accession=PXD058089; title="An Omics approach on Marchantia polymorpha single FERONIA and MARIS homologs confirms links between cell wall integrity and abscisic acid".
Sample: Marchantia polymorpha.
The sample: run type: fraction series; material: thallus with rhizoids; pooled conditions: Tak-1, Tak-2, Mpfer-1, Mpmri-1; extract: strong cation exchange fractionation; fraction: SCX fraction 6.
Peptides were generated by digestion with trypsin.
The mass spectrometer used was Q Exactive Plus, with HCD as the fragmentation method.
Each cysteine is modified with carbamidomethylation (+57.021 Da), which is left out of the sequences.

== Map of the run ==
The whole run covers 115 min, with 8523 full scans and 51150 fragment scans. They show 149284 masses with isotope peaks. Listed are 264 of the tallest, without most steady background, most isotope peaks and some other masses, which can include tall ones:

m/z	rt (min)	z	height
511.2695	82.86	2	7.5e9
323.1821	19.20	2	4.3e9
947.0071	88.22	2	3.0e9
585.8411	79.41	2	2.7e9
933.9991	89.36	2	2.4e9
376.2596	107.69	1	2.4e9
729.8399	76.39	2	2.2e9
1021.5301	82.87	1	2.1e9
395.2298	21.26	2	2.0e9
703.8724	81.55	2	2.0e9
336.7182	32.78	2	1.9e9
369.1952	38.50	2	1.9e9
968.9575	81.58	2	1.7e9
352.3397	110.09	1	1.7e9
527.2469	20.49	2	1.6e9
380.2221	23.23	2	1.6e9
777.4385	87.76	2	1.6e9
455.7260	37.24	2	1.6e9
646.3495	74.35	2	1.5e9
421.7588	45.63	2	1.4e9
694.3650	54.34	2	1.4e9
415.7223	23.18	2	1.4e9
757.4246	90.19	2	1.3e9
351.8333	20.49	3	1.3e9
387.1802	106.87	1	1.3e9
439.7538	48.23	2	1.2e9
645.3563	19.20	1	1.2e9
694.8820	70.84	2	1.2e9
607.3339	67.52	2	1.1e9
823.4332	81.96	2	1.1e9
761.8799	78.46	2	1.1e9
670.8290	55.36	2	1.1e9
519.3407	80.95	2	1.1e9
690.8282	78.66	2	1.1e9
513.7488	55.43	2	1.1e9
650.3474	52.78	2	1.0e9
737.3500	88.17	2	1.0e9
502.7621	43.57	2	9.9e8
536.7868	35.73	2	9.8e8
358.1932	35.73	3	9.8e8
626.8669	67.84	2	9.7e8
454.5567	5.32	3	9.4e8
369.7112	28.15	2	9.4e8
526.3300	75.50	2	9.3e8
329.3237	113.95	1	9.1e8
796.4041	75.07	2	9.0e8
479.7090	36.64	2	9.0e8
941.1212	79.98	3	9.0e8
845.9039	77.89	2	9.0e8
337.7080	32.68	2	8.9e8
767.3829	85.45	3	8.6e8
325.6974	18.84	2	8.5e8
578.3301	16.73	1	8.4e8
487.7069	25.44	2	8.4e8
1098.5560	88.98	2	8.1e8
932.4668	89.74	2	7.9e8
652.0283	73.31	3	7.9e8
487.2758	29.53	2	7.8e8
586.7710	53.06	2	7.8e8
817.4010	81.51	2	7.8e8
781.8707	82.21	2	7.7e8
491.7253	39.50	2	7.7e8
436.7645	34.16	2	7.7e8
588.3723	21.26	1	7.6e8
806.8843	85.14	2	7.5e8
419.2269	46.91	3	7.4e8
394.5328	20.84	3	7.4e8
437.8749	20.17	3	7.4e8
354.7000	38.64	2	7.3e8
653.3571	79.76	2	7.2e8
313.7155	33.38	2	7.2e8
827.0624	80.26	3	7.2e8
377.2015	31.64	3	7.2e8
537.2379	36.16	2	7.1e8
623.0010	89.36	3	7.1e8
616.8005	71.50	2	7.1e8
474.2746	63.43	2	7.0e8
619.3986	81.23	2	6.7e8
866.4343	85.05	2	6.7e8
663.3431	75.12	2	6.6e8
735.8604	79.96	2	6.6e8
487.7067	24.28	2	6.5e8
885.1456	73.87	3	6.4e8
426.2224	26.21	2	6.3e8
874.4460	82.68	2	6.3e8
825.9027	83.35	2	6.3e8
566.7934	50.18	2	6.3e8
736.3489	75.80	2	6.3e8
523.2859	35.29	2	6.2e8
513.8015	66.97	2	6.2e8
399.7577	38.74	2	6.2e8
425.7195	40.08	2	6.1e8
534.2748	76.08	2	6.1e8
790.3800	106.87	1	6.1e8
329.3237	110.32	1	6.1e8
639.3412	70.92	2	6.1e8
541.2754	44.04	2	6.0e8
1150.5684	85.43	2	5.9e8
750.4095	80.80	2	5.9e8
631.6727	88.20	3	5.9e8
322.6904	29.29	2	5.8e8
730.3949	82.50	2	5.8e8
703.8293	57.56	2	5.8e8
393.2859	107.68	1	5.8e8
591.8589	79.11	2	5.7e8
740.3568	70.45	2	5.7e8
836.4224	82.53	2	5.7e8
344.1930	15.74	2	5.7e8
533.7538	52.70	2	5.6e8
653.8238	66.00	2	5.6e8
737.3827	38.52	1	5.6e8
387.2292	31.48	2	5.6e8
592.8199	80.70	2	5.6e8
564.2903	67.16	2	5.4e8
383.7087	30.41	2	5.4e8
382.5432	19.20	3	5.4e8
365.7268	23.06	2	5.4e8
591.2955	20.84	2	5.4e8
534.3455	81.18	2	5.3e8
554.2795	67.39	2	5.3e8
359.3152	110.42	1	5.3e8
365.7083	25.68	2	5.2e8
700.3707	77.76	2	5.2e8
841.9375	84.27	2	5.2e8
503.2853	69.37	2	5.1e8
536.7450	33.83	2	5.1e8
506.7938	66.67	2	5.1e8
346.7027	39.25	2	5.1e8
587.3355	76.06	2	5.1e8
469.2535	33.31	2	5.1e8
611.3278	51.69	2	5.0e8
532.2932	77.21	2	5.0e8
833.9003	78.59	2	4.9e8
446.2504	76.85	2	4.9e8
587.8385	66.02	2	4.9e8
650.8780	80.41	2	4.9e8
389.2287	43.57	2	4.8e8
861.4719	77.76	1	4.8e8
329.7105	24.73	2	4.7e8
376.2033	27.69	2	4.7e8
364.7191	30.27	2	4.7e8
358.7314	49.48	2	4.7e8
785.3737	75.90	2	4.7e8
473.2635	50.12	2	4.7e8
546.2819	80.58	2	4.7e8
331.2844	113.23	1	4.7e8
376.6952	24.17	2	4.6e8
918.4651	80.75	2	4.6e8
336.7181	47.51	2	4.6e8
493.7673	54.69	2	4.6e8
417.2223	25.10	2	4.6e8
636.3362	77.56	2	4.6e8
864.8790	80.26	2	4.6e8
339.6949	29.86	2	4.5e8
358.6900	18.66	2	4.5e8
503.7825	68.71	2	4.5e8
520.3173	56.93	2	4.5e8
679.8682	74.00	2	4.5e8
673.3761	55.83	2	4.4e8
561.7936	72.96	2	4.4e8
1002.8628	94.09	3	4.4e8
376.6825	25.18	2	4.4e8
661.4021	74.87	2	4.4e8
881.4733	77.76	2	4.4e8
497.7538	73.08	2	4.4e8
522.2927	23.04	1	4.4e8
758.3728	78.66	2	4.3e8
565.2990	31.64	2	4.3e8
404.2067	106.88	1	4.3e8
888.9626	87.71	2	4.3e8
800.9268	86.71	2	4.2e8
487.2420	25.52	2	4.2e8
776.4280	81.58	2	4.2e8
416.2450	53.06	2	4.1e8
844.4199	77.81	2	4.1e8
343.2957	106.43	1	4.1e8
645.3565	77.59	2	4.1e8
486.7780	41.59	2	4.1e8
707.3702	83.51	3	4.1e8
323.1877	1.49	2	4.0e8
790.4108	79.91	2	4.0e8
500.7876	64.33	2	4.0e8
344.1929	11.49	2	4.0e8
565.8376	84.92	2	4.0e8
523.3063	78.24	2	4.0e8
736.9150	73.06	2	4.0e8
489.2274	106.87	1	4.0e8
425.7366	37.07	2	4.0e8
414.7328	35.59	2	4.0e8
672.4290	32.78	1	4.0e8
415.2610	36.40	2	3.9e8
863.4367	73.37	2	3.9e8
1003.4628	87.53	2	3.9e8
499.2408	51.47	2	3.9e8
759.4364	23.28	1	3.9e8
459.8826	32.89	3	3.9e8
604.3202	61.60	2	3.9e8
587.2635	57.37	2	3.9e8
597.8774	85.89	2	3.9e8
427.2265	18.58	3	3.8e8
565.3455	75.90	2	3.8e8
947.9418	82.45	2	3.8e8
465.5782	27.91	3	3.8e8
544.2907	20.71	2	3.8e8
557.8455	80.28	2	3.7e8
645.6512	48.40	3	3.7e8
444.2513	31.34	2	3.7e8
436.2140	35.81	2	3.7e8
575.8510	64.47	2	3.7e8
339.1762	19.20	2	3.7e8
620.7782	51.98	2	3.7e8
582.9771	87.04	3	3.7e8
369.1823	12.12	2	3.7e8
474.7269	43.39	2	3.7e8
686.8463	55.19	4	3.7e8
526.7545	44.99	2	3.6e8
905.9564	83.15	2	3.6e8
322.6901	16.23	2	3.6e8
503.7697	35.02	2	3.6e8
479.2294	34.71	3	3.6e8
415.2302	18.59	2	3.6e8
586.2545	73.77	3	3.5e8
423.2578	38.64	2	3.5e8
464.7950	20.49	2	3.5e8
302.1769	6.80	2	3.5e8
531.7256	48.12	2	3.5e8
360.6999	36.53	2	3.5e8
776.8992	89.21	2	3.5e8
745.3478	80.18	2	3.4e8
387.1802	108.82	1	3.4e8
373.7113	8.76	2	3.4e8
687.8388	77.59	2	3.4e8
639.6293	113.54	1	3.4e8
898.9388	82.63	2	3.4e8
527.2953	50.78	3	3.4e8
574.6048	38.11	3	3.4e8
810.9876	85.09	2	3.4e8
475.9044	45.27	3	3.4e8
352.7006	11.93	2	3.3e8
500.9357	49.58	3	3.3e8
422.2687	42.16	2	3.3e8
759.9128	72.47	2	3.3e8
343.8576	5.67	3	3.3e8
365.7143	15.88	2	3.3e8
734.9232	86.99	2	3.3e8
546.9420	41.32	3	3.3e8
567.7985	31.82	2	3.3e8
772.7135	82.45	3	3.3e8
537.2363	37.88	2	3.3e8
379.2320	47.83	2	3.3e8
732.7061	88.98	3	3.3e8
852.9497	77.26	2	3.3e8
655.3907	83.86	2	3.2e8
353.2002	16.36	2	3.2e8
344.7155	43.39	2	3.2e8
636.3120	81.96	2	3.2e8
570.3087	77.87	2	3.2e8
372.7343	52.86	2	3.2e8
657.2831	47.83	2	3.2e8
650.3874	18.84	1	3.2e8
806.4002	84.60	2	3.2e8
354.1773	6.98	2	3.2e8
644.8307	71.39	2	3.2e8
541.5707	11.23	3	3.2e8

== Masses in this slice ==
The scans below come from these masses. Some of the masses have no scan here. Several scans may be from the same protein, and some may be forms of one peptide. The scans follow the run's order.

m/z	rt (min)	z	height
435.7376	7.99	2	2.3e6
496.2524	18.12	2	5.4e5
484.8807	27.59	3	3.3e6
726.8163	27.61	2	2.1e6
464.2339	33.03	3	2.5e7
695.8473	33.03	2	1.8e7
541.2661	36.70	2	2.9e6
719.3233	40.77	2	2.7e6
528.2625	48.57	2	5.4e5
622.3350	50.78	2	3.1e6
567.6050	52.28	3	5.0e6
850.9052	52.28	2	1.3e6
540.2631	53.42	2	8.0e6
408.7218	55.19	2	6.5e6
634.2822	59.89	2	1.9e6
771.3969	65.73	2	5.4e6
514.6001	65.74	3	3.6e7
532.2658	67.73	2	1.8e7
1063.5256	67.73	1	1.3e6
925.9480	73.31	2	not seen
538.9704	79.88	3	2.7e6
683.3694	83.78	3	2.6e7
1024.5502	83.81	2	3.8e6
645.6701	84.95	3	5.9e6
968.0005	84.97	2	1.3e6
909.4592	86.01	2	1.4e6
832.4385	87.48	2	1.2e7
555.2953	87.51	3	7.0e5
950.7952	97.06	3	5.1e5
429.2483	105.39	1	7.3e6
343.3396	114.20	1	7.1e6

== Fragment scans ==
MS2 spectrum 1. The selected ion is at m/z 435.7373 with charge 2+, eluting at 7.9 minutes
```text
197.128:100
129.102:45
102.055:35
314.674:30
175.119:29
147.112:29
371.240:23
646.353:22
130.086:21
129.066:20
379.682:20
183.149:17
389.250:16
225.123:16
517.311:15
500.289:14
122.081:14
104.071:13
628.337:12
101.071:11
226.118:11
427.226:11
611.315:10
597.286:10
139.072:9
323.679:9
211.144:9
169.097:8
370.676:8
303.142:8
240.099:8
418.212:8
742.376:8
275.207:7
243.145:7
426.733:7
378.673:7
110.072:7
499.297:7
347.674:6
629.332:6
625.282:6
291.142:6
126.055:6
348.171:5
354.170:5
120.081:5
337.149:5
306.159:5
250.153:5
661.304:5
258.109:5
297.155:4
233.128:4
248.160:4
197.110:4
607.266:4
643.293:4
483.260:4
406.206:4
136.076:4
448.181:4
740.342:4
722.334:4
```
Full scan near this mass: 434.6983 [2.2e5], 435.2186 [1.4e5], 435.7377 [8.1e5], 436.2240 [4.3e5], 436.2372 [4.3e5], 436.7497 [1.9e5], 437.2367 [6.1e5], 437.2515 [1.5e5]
First choice: (-17.03)-QIEQNKK, probability 99%
Protein: peptidylprolyl isomerase (AXG93_2490s1560, A0A176W7I9)
Peak labels:
y1 147.112
y2 275.207
y3 389.250
y4 517.311
y5 646.353
y5^2 323.679
b2 225.123
y1-18 129.102
y1-17 130.086
y3-18 371.240
y4-18 499.297
y5-18 628.337
y5-18^2 314.674
a2 197.128
prec-18^2 426.733
prec-17^2 427.226
EQ-18 internal 240.099
NK internal 243.145
EQ internal 258.109
immonium Q 101.071
immonium E 102.055

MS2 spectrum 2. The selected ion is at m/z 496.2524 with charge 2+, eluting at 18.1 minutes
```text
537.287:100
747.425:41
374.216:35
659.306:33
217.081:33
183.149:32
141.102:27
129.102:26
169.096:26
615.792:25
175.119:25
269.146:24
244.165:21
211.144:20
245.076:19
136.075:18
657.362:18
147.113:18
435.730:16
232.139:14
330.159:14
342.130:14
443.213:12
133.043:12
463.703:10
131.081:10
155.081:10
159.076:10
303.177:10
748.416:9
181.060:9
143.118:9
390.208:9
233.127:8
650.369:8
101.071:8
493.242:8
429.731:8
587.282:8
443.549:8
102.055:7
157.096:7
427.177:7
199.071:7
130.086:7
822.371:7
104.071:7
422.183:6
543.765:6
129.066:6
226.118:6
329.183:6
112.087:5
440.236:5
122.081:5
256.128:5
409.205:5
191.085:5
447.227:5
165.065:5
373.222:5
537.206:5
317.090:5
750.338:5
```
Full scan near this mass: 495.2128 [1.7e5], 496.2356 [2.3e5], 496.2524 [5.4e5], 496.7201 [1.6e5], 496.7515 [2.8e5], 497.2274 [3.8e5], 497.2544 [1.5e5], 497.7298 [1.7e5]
First choice: DEPLPHQR, probability 99%
Protein: Trafficking protein particle complex subunit 8 (Mp_6g07480, A0AAF6BPJ2)
Peak labels:
y1 175.119
y2 303.177
y3 440.236
y4 537.287
y4^2 269.146
y5 650.369
y6 747.425
y6^2 374.216
b2 245.076
b3 342.130
y7-18^2 429.731
a2 217.081
immonium Q 101.071
immonium E 102.055
immonium R-17 112.087

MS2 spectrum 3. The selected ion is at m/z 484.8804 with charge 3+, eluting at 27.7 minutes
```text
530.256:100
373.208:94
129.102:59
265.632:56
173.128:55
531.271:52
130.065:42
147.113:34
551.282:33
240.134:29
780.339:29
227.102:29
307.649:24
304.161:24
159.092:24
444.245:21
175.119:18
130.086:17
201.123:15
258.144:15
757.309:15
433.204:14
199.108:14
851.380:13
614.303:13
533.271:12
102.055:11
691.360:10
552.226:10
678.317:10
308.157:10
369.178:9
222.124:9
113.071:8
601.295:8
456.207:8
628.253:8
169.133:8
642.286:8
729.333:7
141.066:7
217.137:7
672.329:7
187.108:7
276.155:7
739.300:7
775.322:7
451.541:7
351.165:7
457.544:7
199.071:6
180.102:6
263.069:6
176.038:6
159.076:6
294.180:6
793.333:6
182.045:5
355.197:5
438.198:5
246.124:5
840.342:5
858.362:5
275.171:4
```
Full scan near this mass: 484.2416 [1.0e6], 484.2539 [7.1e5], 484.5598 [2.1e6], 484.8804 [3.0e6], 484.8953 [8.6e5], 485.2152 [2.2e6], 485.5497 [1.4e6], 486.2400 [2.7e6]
First choice: EKESWDM(+15.99)SAPEK, probability 99%
Protein: peptidylprolyl isomerase (AXG93_2490s1560, A0A176W7I9)
Peak labels:
y1 147.113
y2 276.155
y3 373.208
y3^2 187.108
y4 444.245
y5 531.271
y6 678.317
y7 793.333
b2 258.144
b6 775.322
y1-18 129.102
y1-17 130.086
y3-18 355.197
b2-18 240.134
b3-18 369.178
b4-18 456.207
b5-18 642.286
b6-18 757.309
b7-64 858.362
a1 102.055
immonium W 159.092

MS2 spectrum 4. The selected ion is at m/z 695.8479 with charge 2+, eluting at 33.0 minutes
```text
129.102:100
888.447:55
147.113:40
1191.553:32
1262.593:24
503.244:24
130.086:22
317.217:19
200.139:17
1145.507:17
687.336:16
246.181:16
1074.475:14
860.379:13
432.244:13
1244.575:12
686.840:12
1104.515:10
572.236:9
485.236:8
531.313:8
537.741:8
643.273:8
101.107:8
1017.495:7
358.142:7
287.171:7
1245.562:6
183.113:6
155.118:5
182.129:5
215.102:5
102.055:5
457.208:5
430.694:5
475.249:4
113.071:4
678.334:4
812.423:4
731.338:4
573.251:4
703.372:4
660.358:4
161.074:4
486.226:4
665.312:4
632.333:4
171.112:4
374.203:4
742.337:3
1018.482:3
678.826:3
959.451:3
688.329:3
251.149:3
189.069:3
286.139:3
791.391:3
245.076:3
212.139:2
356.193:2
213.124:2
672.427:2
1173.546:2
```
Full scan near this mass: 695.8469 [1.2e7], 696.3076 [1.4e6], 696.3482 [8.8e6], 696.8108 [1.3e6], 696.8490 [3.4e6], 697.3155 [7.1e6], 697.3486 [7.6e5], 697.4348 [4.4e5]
First choice: KASSEPMEVDAVK, probability 99%
Protein: peptidylprolyl isomerase (AXG93_2490s1560, A0A176W7I9)
Peak labels:
y1 147.113
y2 246.181
y3 317.217
y4 432.244
y5 531.313
y6 660.358
y7 791.391
y8 888.447
y9 1017.495
y10 1104.515
y11 1191.553
y12 1262.593
b2 200.139
b3 287.171
b4 374.203
b5 503.244
b7 731.338
b8 860.379
b8^2 430.694
b9 959.451
b10 1074.475
b10^2 537.741
b11 1145.507
b12 1244.575
y1-18 129.102
y1-17 130.086
y11-18 1173.546
y12-17 1245.562
b2-18 182.129
b2-17 183.113
b4-18 356.193
b5-18 485.236
a1 101.107
a5 475.249
prec-18^2 686.840
prec-17^2 687.336
AV internal 171.112
VD internal 215.102
VDA internal 286.139
EPM internal 358.142
PMEV internal 457.208
PMEVD internal 572.236
PMEVDA internal 643.273
immonium E 102.055

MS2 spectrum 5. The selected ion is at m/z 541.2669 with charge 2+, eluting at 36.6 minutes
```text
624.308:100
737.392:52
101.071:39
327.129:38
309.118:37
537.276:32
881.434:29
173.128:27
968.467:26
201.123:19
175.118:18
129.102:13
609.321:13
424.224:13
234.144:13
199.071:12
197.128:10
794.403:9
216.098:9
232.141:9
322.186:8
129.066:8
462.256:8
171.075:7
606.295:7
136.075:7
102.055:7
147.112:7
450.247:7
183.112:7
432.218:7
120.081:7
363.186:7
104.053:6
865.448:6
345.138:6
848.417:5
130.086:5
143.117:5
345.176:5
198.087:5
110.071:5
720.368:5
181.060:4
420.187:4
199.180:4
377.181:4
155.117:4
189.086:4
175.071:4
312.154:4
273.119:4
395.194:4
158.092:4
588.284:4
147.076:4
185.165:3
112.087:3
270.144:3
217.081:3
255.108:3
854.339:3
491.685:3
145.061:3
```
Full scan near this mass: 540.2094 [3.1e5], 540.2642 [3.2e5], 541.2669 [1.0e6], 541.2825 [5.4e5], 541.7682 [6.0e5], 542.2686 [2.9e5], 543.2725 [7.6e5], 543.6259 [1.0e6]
First choice: ESQLSSQFR, probability 99%
Protein: U1-type domain-containing protein (AXG93_2035s1540, A0A176VPC7)
Peak labels:
y1 175.118
y2 322.186
y3 450.247
y4 537.276
y5 624.308
y6 737.392
y7 865.448
b2 217.081
b3 345.138
y1-17 158.092
y5-18 606.295
y6-17 720.368
y7-17 848.417
y7-18^2 424.224
b2-18 199.071
b3-18 327.129
a1 102.055
a2 189.086
SS-28 internal 147.076
LS-28 internal 173.128
SS internal 175.071
LS-18 internal 183.112
SQ-18 internal 198.087
LS internal 201.123
SQ internal 216.098
immonium Q 101.071
immonium R-17 112.087
immonium F 120.081

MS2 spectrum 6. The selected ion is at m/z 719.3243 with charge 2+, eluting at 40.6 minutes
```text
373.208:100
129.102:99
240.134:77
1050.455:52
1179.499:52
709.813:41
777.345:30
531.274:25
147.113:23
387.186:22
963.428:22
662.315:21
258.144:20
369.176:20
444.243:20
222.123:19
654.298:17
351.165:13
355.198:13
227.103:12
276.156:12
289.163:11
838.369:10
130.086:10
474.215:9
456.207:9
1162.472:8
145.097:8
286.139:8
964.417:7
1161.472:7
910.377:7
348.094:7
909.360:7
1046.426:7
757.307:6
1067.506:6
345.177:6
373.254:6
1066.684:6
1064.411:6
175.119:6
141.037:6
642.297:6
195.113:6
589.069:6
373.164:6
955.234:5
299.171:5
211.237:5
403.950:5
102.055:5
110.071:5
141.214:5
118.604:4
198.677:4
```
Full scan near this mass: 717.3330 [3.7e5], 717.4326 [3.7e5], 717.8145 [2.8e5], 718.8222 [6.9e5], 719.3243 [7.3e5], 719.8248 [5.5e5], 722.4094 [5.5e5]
First choice: EKESWDMSAPEK picked at isotope +1, probability 99%
Protein: peptidylprolyl isomerase (AXG93_2490s1560, A0A176W7I9)
Peak labels:
y1 147.113
y2 276.156
y3 373.208
y4 444.243
y5 531.274
y6 662.315
y7 777.345
y8 963.428
y9 1050.455
y10 1179.499
y11^2 654.298
b2 258.144
b3 387.186
b4 474.215
b10 1161.472
y1-18 129.102
y1-17 130.086
y3-18 355.198
y10-17 1162.472
b2-18 240.134
b3-18 369.176
b4-18 456.207
b5-18 642.297
b6-18 757.307
b9-18 1046.426
a1 102.055
prec-18^2 709.813
PE internal 227.103
KES internal 345.177

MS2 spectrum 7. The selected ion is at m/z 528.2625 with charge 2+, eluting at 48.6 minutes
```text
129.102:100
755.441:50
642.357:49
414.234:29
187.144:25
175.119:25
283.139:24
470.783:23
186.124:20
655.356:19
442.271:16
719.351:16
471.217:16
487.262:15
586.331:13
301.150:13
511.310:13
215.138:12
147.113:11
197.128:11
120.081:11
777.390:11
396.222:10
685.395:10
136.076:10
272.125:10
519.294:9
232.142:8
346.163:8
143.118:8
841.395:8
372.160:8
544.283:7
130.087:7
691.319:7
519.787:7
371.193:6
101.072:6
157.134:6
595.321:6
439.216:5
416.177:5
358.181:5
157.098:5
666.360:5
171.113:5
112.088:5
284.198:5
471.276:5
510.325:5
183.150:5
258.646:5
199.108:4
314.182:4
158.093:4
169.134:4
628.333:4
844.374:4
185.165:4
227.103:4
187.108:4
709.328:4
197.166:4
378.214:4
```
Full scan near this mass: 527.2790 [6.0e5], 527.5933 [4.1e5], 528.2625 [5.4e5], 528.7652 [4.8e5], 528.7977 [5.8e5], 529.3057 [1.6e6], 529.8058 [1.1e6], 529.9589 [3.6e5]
First choice: unknown

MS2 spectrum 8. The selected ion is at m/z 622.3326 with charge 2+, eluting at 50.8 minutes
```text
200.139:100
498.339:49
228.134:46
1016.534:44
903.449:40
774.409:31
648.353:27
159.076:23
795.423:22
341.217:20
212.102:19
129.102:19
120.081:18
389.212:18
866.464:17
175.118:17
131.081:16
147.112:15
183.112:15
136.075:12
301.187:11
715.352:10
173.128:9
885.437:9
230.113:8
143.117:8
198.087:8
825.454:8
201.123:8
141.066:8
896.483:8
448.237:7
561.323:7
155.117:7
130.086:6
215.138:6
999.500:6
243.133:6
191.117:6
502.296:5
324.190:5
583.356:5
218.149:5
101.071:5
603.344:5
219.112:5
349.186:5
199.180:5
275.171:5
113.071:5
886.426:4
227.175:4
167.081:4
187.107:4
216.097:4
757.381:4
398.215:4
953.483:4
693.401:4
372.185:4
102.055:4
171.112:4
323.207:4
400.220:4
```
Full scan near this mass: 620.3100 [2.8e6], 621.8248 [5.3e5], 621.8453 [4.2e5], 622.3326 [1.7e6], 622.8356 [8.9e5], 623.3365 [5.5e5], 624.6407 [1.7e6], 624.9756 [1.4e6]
First choice: NLLEGNTLNQK, probability 90%
Protein: Ataxin-10 domain-containing protein (AXG93_1231s1070, A0A176VQ27)
Peak labels:
y1 147.112
y2 275.171
y3 389.212
y4 502.296
y5 603.344
y7 774.409
y8 903.449
y9 1016.534
b2 228.134
b3 341.217
y1-18 129.102
y1-17 130.086
y3-17 372.185
y7-17 757.381
y8-18 885.437
y8-17 886.426
y9-17 999.500
b3-18 323.207
b3-17 324.190
a2 200.139
NT-18 internal 198.087
LL-28 internal 199.180
TL internal 215.138
NT internal 216.097
LL internal 227.175
LE internal 243.133
immonium Q 101.071
immonium E 102.055

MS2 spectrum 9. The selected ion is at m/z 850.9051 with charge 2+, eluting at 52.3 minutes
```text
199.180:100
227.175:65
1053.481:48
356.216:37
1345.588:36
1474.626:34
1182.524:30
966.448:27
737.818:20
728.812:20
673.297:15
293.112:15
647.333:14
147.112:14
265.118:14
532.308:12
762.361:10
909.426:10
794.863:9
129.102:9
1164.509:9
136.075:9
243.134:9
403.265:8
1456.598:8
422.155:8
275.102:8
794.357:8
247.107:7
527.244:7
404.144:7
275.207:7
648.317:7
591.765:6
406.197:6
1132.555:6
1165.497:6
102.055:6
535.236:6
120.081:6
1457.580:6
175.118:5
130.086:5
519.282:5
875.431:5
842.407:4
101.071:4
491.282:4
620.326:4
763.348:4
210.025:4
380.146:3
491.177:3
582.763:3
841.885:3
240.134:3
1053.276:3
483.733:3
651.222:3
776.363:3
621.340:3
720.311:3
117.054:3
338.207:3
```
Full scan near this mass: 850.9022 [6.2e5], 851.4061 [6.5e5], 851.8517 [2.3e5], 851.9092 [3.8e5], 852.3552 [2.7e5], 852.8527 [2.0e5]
First choice: LIEYESGFDDEQKK, probability 99%
Protein: peptidylprolyl isomerase (AXG93_2490s1560, A0A176W7I9)
Peak labels:
y1 147.112
y2 275.207
y3 403.265
y4 532.308
y5 647.333
y6 762.361
y7 909.426
y8 966.448
y8^2 483.733
y9 1053.481
y9^2 527.244
y10 1182.524
y10^2 591.765
y11 1345.588
y11^2 673.297
y12 1474.626
y12^2 737.818
y13^2 794.357
b2 227.175
b3 356.216
b4 519.282
b5 648.317
y1-18 129.102
y1-17 130.086
y10-18 1164.509
y10-17 1165.497
y10-18^2 582.763
y12-18^2 728.812
b3-18 338.207
a2 199.180
a4 491.282
a5 620.326
IE internal 243.134
EY-28 internal 265.118
EY-18 internal 275.102
EY internal 293.112
YES internal 380.146
EYE-18 internal 404.144
IEY internal 406.197
EYE internal 422.155
IEYE internal 535.236
immonium Q 101.071
immonium E 102.055
immonium F 120.081
immonium Y 136.075
y13^2 iso1 794.863

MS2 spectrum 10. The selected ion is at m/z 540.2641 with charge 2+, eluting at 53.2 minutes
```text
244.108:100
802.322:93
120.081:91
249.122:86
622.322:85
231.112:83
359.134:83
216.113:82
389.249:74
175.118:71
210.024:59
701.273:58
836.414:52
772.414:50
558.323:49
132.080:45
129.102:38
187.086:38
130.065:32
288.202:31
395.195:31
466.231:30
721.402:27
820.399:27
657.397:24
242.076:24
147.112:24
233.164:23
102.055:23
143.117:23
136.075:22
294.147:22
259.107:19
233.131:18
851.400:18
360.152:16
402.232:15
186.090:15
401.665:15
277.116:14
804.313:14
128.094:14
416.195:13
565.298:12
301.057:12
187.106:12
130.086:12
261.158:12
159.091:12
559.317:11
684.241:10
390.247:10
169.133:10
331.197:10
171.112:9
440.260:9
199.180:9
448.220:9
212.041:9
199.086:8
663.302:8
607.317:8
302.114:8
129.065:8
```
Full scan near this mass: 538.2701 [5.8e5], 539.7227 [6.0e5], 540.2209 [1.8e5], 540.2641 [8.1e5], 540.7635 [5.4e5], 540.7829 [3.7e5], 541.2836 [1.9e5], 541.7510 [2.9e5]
First choice: GWDVGVATM(+15.99)K, probability 99%
Protein: peptidylprolyl isomerase (AXG93_2490s1560, A0A176W7I9)
Peak labels:
y1 147.112
y2 294.147
y3 395.195
y4 466.231
y5 565.298
y6 622.322
y8 836.414
b2 244.108
b3 359.134
y1-18 129.102
y1-17 130.086
y3-64 331.197
y4-64 402.232
y4-18 448.220
y6-64 558.323
y8-64 772.414
a2 216.113
immonium W 159.091

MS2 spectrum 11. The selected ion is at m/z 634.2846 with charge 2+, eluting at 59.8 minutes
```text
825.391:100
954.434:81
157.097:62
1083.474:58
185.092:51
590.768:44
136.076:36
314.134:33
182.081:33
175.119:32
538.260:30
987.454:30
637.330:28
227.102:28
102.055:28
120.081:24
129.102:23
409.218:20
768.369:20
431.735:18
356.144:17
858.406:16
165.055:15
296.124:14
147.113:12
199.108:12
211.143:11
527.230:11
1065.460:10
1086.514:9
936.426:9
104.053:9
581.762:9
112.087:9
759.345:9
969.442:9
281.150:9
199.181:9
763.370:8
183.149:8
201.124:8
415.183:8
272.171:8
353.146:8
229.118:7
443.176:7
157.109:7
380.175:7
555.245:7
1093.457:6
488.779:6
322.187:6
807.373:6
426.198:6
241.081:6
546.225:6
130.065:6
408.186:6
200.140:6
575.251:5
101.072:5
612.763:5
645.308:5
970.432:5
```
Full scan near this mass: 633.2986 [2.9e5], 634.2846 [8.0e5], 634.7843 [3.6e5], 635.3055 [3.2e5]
First choice: SPEEGMVESFR, probability 99%
Protein: Ataxin-10 domain-containing protein (AXG93_1231s1070, A0A176VQ27)
Peak labels:
y1 175.119
y2 322.187
y3 409.218
y4 538.260
y5 637.330
y6 768.369
y7 825.391
y8 954.434
y9 1083.474
y10^2 590.768
b2 185.092
b3 314.134
b4 443.176
b10 1093.457
y1-18 157.109
y7-18 807.373
y8-18 936.426
y9-18 1065.460
y10-18^2 581.762
b3-18 296.124
a2 157.097
a4 415.183
PE-28 internal 199.108
VE-28 internal 201.124
PE internal 227.102
VE internal 229.118
PEE internal 356.144
immonium E 102.055
immonium M 104.053
immonium R-17 112.087
immonium F 120.081

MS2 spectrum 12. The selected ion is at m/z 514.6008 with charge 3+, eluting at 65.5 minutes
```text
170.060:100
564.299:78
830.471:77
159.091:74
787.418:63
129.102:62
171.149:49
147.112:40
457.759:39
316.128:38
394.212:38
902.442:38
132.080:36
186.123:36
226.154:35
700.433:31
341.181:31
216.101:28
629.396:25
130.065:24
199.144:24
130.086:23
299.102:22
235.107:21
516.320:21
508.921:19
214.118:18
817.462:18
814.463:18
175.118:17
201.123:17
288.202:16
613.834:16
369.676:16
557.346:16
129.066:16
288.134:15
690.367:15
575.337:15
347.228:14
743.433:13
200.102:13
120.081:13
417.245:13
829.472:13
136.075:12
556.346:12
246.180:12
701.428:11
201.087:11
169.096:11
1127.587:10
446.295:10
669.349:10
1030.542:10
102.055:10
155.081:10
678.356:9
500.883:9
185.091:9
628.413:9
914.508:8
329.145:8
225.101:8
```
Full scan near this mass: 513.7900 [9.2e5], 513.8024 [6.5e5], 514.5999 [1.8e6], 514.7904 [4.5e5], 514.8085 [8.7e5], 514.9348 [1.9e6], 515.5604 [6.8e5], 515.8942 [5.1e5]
First choice: WEVPKDPDEVTVK, probability 99%
Protein: peptidylprolyl isomerase (AXG93_2490s1560, A0A176W7I9)
Peak labels:
y1 147.112
y2 246.180
y3 347.228
y4 446.295
y5 575.337
y6 690.367
y7 787.418
y7^2 394.212
y8 902.442
y9 1030.542
y10 1127.587
y10^2 564.299
y11^2 613.834
y12^2 678.356
b2 316.128
y1-18 129.102
y1-17 130.086
y12-18^2 669.349
b6-17^2 369.676
a2 288.134
prec-17^3 508.921
PKD internal 341.181
immonium E 102.055
immonium W 159.091

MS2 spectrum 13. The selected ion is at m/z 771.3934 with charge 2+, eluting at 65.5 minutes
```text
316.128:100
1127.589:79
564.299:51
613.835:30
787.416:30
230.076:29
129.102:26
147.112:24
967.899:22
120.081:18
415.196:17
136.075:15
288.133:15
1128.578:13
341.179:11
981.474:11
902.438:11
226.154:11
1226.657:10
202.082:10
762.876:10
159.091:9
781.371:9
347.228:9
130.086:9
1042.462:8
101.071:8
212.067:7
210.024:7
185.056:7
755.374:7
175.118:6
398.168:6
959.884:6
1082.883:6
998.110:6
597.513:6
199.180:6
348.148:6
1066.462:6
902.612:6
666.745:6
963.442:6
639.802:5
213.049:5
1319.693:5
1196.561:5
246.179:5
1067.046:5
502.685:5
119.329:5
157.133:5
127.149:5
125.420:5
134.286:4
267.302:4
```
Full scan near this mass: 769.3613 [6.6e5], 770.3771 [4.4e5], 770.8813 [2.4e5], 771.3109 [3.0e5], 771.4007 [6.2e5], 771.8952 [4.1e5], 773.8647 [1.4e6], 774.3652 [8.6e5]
Same neutral mass as scan 12, in a different charge state and at about the same time. The peaks in common include that scan's y1, y2, y3, y7, y8, y10, y10^2 and y11^2.
First choice: WEVPKDPDEVTVK, probability 99%
Protein: peptidylprolyl isomerase (AXG93_2490s1560, A0A176W7I9)
Peak labels:
y1 147.112
y2 246.179
y3 347.228
y7 787.416
y8 902.438
y10 1127.589
y10^2 564.299
y11 1226.657
y11^2 613.835
b2 316.128
b3 415.196
b6 755.374
y1-18 129.102
y1-17 130.086
b11-18^2 639.802
a2 288.133
prec-17^2 762.876
PK internal 226.154
PKD internal 341.179
immonium W 159.091

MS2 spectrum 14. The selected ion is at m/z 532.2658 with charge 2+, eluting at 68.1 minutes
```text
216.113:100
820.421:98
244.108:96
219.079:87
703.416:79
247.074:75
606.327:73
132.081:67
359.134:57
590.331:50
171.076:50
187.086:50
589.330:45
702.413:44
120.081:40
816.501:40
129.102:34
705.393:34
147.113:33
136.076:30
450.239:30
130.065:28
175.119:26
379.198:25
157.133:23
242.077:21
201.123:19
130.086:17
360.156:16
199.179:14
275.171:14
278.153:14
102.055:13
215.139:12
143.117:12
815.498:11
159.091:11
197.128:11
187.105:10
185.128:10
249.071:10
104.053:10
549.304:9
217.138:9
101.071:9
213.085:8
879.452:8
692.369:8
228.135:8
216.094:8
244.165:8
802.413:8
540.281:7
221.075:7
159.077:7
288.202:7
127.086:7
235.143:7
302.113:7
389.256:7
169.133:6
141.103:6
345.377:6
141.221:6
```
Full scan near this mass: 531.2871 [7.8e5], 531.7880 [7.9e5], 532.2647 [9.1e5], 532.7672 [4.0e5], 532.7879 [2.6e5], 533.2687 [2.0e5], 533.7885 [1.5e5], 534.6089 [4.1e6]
Relative to scan 10, this peptide measures about 16.00 Da lighter. Shared peaks include scan 10's b2, b3 and y1. Shifted by that mass: that scan's y2 to 278.153, y3 to 379.198, y4 to 450.239, y5 to 549.304, y6 to 606.327.
First choice: GWDVGVATMK, probability 99%
Protein: peptidylprolyl isomerase (AXG93_2490s1560, A0A176W7I9)
Peak labels:
y1 147.113
y2 278.153
y3 379.198
y4 450.239
y5 549.304
y6 606.327
y7 705.393
y8 820.421
b2 244.108
b3 359.134
y1-18 129.102
y1-17 130.086
y8-18 802.413
a2 216.113
GVA internal 228.135
immonium M 104.053
immonium W 159.091

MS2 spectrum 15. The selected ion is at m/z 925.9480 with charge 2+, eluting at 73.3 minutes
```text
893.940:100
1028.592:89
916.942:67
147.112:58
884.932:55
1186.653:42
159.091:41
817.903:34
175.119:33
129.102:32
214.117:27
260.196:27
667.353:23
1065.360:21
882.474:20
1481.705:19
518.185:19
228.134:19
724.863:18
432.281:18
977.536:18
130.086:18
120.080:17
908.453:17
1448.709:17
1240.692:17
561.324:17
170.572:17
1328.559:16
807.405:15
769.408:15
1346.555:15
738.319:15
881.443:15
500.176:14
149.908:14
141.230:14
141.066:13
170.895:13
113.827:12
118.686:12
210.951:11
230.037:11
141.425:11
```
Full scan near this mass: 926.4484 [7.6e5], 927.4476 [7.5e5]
First choice: ESWDM(+15.99)SAPEKIETAIK, probability 99%
Protein: peptidylprolyl isomerase (AXG93_2490s1560, A0A176W7I9)
Peak labels:
y1 147.112
y2 260.196
y4 432.281
y5 561.324
y9 1028.592
y11 1186.653
y12^2 667.353
y13 1448.709
y13^2 724.863
y14^2 817.903
b4 518.185
y1-18 129.102
y1-17 130.086
b4-18 500.176
prec-64^2 893.940
prec-18^2 916.942
immonium W 159.091

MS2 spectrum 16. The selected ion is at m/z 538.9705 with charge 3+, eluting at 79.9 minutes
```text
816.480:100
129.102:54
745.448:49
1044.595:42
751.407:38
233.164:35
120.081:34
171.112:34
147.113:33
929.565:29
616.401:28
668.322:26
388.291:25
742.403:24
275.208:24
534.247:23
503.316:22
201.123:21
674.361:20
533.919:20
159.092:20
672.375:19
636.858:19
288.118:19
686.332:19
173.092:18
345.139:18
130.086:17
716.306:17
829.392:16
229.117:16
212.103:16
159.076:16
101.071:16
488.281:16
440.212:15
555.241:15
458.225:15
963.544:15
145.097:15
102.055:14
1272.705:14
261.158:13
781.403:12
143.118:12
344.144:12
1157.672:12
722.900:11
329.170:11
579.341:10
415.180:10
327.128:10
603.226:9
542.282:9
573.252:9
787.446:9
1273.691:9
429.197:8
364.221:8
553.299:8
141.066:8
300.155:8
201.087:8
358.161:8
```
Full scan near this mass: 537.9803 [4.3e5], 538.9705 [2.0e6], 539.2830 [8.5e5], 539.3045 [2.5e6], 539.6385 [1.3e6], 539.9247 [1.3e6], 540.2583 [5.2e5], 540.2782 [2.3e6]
First choice: IGTADLDLAELDIKK, probability 99%
Protein: peptidylprolyl isomerase (AXG93_2490s1560, A0A176W7I9)
Peak labels:
y1 147.113
y2 275.208
y3 388.291
y4 503.316
y5 616.401
y6 745.448
y7 816.480
y8 929.565
y9 1044.595
y10 1157.672
y10^2 579.341
y11 1272.705
y11^2 636.858
y12^2 672.375
y13^2 722.900
y14^2 751.407
b2 171.112
b5 458.225
b7 686.332
y1-18 129.102
y1-17 130.086
y6-18^2 364.221
y14-18^2 742.403
b5-18 440.212
b6-18 553.299
b7-18 668.322
b8-18 781.403
a2 143.118
GT-18 internal 141.066
TA-28 internal 145.097
GT internal 159.076
TA internal 173.092
AE internal 201.087
DL-28 internal 201.123
DL internal 229.117
TAD internal 288.118
ADL internal 300.155
DLD internal 344.144
GTAD internal 345.139
ELD internal 358.161
ADLD internal 415.180
DLAE internal 429.197
immonium E 102.055

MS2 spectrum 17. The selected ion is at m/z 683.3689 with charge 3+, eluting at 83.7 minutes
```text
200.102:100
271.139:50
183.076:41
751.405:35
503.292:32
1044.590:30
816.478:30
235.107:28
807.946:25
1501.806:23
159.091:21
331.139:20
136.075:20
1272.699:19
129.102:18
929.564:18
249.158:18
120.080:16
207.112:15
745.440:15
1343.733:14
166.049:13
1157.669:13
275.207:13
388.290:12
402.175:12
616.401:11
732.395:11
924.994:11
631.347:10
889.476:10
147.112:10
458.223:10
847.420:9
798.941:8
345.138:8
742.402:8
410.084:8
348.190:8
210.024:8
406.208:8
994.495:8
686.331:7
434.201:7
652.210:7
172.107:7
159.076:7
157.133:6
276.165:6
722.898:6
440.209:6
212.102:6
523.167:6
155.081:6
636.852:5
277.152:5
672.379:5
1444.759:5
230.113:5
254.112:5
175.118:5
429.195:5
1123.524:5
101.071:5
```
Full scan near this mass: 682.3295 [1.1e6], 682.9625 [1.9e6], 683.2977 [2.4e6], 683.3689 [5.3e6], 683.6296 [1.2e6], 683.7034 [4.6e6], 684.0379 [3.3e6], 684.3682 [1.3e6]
Relative to scan 16, the neutral mass is about 433.20 Da heavier. Recurring here: that scan's y8, y9, y10, y11, y11^2, y12^2, y13^2 and y14^2.
First choice: AQAYIGTADLDLAELDIKK, probability 99%
Protein: peptidylprolyl isomerase (AXG93_2490s1560, A0A176W7I9)
Peak labels:
y1 147.112
y2 275.207
y3 388.290
y5 616.401
y6 745.440
y7 816.478
y8 929.564
y9 1044.590
y10 1157.669
y11 1272.699
y11^2 636.852
y12 1343.733
y12^2 672.379
y13^2 722.898
y14 1501.806
y14^2 751.405
y15^2 807.946
y16^2 889.476
y17^2 924.994
b2 200.102
b3 271.139
b4 434.201
y1-18 129.102
y14-18^2 742.402
y15-18^2 798.941
b2-17 183.076
b3-17 254.112
a2 172.107
a4 406.208
GT internal 159.076
AY-28 internal 207.112
GTA-18 internal 212.102
GTA internal 230.113
AY internal 235.107
YI-28 internal 249.158
YI internal 277.152
GTAD internal 345.138
AYI internal 348.190
DLAE internal 429.195
immonium Q 101.071
immonium Y 136.075

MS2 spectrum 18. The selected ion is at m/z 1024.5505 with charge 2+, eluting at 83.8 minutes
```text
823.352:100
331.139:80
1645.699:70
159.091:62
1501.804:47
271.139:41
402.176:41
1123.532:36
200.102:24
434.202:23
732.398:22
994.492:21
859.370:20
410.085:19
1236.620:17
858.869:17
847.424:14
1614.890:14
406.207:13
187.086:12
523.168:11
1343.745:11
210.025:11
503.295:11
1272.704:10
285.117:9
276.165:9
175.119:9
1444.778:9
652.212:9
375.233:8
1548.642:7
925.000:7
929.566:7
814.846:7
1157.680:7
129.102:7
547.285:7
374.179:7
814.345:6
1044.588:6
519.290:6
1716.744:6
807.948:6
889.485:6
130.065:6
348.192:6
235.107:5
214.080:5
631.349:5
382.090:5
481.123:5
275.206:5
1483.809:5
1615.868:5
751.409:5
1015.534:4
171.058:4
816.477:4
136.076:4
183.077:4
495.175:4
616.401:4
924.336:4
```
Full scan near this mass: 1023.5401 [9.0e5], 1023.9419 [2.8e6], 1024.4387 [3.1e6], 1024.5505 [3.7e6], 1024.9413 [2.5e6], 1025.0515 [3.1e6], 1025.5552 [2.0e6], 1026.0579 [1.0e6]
Same neutral mass as scan 17, at another charge and at about the same time. The peaks in common include that scan's y10, y11, y12, y14, y14^2, y15^2, y16^2 and y17^2.
First choice: AQAYIGTADLDLAELDIKK, probability 99%
Protein: peptidylprolyl isomerase (AXG93_2490s1560, A0A176W7I9)
Peak labels:
y2 275.206
y5 616.401
y7 816.477
y8 929.566
y9 1044.588
y10 1157.680
y11 1272.704
y12 1343.745
y13 1444.778
y14 1501.804
y14^2 751.409
y15 1614.890
y15^2 807.948
y16^2 889.485
y17^2 925.000
b2 200.102
b3 271.139
b4 434.202
b5 547.285
y1-18 129.102
y14-18 1483.809
b2-17 183.077
a4 406.207
a5 519.290
prec-18^2 1015.534
AYI internal 348.192
immonium Y 136.076

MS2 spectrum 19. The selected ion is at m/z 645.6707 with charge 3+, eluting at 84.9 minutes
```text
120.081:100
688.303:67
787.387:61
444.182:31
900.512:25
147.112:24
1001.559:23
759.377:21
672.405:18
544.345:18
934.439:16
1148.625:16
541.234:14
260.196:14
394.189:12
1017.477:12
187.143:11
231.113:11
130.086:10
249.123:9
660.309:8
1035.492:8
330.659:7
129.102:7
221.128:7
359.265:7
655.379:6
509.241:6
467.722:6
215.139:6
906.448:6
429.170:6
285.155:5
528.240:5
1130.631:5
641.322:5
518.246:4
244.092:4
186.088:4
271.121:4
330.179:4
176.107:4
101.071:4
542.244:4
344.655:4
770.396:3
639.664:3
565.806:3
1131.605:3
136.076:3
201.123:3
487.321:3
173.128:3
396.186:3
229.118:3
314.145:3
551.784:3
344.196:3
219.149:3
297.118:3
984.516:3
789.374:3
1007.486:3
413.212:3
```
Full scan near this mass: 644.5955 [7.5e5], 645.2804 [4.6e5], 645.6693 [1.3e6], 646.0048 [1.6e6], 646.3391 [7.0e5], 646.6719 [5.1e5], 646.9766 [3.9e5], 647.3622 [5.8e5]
First choice: DRGDPFVFTLDQGQVIK, probability 99%
Protein: peptidylprolyl isomerase (AXG93_2490s1560, A0A176W7I9)
Peak labels:
y1 147.112
y2 260.196
y3 359.265
y4 487.321
y5 544.345
y6 672.405
y8 900.512
y9 1001.559
y10 1148.625
b4 444.182
b5 541.234
b5^2 271.121
b6 688.303
b6^2 344.655
b7^2 394.189
b8 934.439
b8^2 467.722
b9 1035.492
b9^2 518.246
y1-18 129.102
y1-17 130.086
y6-17 655.379
y7-17 770.396
y10-17 1131.605
b9-18 1017.477
b9-18^2 509.241
a6 660.309
a8 906.448
a9 1007.486
prec-18^3 639.664
QG internal 186.088
TL-28 internal 187.143
LD-28 internal 201.123
TL internal 215.139
FT-28 internal 221.128
LD internal 229.118
FT-18 internal 231.113
DQ internal 244.092
FT internal 249.123
GQV internal 285.155
QGQ internal 314.145
PFV internal 344.196
QGQV internal 413.212
DQGQ internal 429.170
immonium Q 101.071
immonium F 120.081

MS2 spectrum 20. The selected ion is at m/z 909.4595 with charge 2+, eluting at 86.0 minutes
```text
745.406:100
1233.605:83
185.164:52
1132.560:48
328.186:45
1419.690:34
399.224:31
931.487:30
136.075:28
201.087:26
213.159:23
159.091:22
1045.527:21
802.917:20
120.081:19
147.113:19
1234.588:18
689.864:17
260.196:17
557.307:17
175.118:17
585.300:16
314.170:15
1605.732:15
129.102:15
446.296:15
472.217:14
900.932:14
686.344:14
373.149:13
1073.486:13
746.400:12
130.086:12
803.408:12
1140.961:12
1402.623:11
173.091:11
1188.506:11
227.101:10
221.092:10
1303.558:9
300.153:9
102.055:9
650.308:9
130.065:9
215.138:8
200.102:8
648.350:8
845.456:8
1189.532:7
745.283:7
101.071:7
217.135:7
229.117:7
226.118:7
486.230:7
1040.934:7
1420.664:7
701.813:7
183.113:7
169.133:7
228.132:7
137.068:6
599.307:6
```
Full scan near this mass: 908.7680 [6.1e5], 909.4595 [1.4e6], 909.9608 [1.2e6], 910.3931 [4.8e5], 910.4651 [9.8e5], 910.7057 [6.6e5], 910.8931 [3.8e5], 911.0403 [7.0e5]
First choice: VIDAWTSNWPSDSVLK, probability 99%
Protein: SET domain-containing protein (Mp_7g10810, A0AAF6BY81)
Peak labels:
y1 147.113
y2 260.196
y4 446.296
y6 648.350
y7 745.406
y8 931.487
y9 1045.527
y10 1132.560
y11 1233.605
y12 1419.690
y14 1605.732
b2 213.159
b3 328.186
b4 399.224
b5 585.300
b6 686.344
b9 1073.486
y1-18 129.102
y1-17 130.086
a2 185.164
a5 557.307
prec-17^2 900.932
ID internal 229.117
IDA internal 300.153
DAW internal 373.149
IDAW internal 486.230
immonium W 159.091

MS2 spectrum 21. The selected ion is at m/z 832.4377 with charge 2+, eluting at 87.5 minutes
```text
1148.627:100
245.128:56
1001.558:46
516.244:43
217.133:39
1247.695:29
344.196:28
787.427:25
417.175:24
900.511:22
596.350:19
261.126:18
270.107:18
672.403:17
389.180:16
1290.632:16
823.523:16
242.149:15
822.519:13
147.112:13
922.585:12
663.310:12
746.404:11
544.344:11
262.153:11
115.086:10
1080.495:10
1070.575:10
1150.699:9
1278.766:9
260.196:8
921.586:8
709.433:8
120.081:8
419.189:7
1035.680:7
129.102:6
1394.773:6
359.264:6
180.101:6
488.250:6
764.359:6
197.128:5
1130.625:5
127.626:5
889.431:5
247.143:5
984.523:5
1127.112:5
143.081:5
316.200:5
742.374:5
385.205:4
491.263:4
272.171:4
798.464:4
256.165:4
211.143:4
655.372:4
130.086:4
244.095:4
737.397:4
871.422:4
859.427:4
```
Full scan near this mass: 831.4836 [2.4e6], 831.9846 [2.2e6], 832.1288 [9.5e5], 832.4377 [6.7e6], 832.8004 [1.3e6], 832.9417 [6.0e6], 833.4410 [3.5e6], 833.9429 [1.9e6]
Against scan 19, this peptide measures about 271.13 Da lighter. Shared peaks include that scan's y1, y2, y3, y5, y6, y8, y9 and y10. Moved by the same mass: scan 19's b5 to 270.107 (b3 here), b6 to 417.175 (b4 here), b8 to 663.310 (b6 here), b9 to 764.359 (b7 here).
First choice: GDPFVFTLDQGQVIK, probability 99%
Protein: peptidylprolyl isomerase (AXG93_2490s1560, A0A176W7I9)
Peak labels:
y1 147.112
y2 260.196
y3 359.264
y5 544.344
y6 672.403
y7 787.427
y8 900.511
y9 1001.558
y10 1148.627
y11 1247.695
y12 1394.773
y13^2 746.404
b3 270.107
b4 417.175
b5 516.244
b6 663.310
b7 764.359
y1-18 129.102
y1-17 130.086
y6-17 655.372
y9-17 984.523
y10-18 1130.625
b8-18 859.427
a4 389.180
a5 488.250
PF-28 internal 217.133
PF internal 245.128
FV internal 247.143
PFV internal 344.196
PFVF internal 491.263
immonium F 120.081

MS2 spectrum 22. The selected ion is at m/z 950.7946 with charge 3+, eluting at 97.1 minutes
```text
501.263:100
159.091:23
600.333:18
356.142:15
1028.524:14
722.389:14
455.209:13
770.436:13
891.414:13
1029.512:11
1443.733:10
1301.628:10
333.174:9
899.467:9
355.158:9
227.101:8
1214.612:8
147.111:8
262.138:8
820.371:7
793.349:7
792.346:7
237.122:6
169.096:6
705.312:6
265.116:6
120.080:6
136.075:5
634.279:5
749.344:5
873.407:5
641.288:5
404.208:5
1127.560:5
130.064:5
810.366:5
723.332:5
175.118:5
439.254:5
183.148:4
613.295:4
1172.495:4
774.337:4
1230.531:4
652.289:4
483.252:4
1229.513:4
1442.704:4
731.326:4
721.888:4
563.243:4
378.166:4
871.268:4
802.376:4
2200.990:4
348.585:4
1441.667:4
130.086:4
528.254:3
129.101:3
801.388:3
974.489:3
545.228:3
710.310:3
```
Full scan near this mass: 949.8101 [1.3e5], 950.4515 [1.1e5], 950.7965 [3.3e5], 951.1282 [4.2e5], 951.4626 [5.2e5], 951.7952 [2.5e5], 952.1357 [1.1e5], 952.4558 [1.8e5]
First choice: TYASSAAASVPEEVWSSVEEGLVPAADK, probability 99%
Protein: Trafficking protein particle complex subunit 8 (Mp_6g07480, A0AAF6BPJ2)
Peak labels:
y1 147.111
y2 262.138
y3 333.174
y4 404.208
y5 501.263
y6 600.333
y8 770.436
y9 899.467
y10 1028.524
y12 1214.612
y13 1301.628
b2 265.116
b7 652.289
b8 723.332
b9 810.366
y1-18 129.101
y1-17 130.086
y5-18 483.252
b6-18 563.243
b7-18 634.279
b8-18 705.312
b9-18 792.346
b10-18 891.414
a2 237.122
PA internal 169.096
PE internal 227.101
PAAD internal 355.158
PEE internal 356.142
VPEE internal 455.209
PEEVW internal 641.288
immonium Y 136.075
immonium W 159.091
b9-18 iso1 793.349

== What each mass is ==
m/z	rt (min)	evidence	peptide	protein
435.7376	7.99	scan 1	(-17.03)-QIEQNKK	peptidylprolyl isomerase (A0A176W7I9)
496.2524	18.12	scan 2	DEPLPHQR	Trafficking protein particle complex subunit 8 (A0AAF6BPJ2)
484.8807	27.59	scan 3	EKESWDM(+15.99)SAPEK	peptidylprolyl isomerase (A0A176W7I9)
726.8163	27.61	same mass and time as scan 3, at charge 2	EKESWDM(+15.99)SAPEK	peptidylprolyl isomerase (A0A176W7I9)
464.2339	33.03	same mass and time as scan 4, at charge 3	KASSEPMEVDAVK	peptidylprolyl isomerase (A0A176W7I9)
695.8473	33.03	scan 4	KASSEPMEVDAVK	peptidylprolyl isomerase (A0A176W7I9)
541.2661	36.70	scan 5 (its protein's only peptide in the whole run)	ESQLSSQFR	U1-type domain-containing protein (A0A176VPC7) (rests on one peptide)
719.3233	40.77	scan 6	EKESWDMSAPEK picked at isotope +1	peptidylprolyl isomerase (A0A176W7I9)
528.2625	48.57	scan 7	no label	-
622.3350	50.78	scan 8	NLLEGNTLNQK	Ataxin-10 domain-containing protein (A0A176VQ27)
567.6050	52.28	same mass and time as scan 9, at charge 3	LIEYESGFDDEQKK	peptidylprolyl isomerase (A0A176W7I9)
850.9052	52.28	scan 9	LIEYESGFDDEQKK	peptidylprolyl isomerase (A0A176W7I9)
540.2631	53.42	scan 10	GWDVGVATM(+15.99)K	peptidylprolyl isomerase (A0A176W7I9)
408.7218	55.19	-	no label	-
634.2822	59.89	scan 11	SPEEGMVESFR	Ataxin-10 domain-containing protein (A0A176VQ27)
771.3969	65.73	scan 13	WEVPKDPDEVTVK	peptidylprolyl isomerase (A0A176W7I9)
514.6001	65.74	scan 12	WEVPKDPDEVTVK	peptidylprolyl isomerase (A0A176W7I9)
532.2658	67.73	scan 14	GWDVGVATMK	peptidylprolyl isomerase (A0A176W7I9)
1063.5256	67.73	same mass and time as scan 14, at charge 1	GWDVGVATMK	peptidylprolyl isomerase (A0A176W7I9)
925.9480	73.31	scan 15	ESWDM(+15.99)SAPEKIETAIK	peptidylprolyl isomerase (A0A176W7I9)
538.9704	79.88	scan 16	IGTADLDLAELDIKK	peptidylprolyl isomerase (A0A176W7I9)
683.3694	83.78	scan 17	AQAYIGTADLDLAELDIKK	peptidylprolyl isomerase (A0A176W7I9)
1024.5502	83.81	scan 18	AQAYIGTADLDLAELDIKK	peptidylprolyl isomerase (A0A176W7I9)
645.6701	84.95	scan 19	DRGDPFVFTLDQGQVIK	peptidylprolyl isomerase (A0A176W7I9)
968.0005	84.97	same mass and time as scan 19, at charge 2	DRGDPFVFTLDQGQVIK	peptidylprolyl isomerase (A0A176W7I9)
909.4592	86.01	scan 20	VIDAWTSNWPSDSVLK	SET domain-containing protein (A0AAF6BY81)
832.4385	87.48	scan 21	GDPFVFTLDQGQVIK	peptidylprolyl isomerase (A0A176W7I9)
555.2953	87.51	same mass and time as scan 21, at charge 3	GDPFVFTLDQGQVIK	peptidylprolyl isomerase (A0A176W7I9)
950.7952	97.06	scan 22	TYASSAAASVPEEVWSSVEEGLVPAADK	Trafficking protein particle complex subunit 8 (A0AAF6BPJ2)
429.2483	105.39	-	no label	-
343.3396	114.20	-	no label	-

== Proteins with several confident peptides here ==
- Scans 1, 3, 4, 6, 9, 10, 12, 13, 14, 15, 16, 17, 18, 19 and 21: 11 peptides of peptidylprolyl isomerase (AXG93_2490s1560, A0A176W7I9). These scans cover residues 84-110, 172-184, 391-408, 435-448, 496-514, 536-542 and 563-575 of its 579 residues.
- Scans 2 and 22: 2 peptides of Trafficking protein particle complex subunit 8 (Mp_6g07480, A0AAF6BPJ2). These scans cover residues 614-641 and 801-808 of its 1428 residues.
- Scans 8 and 11: 2 peptides of Ataxin-10 domain-containing protein (AXG93_1231s1070, A0A176VQ27). These scans cover residues 8-18 and 580-590 of its 630 residues.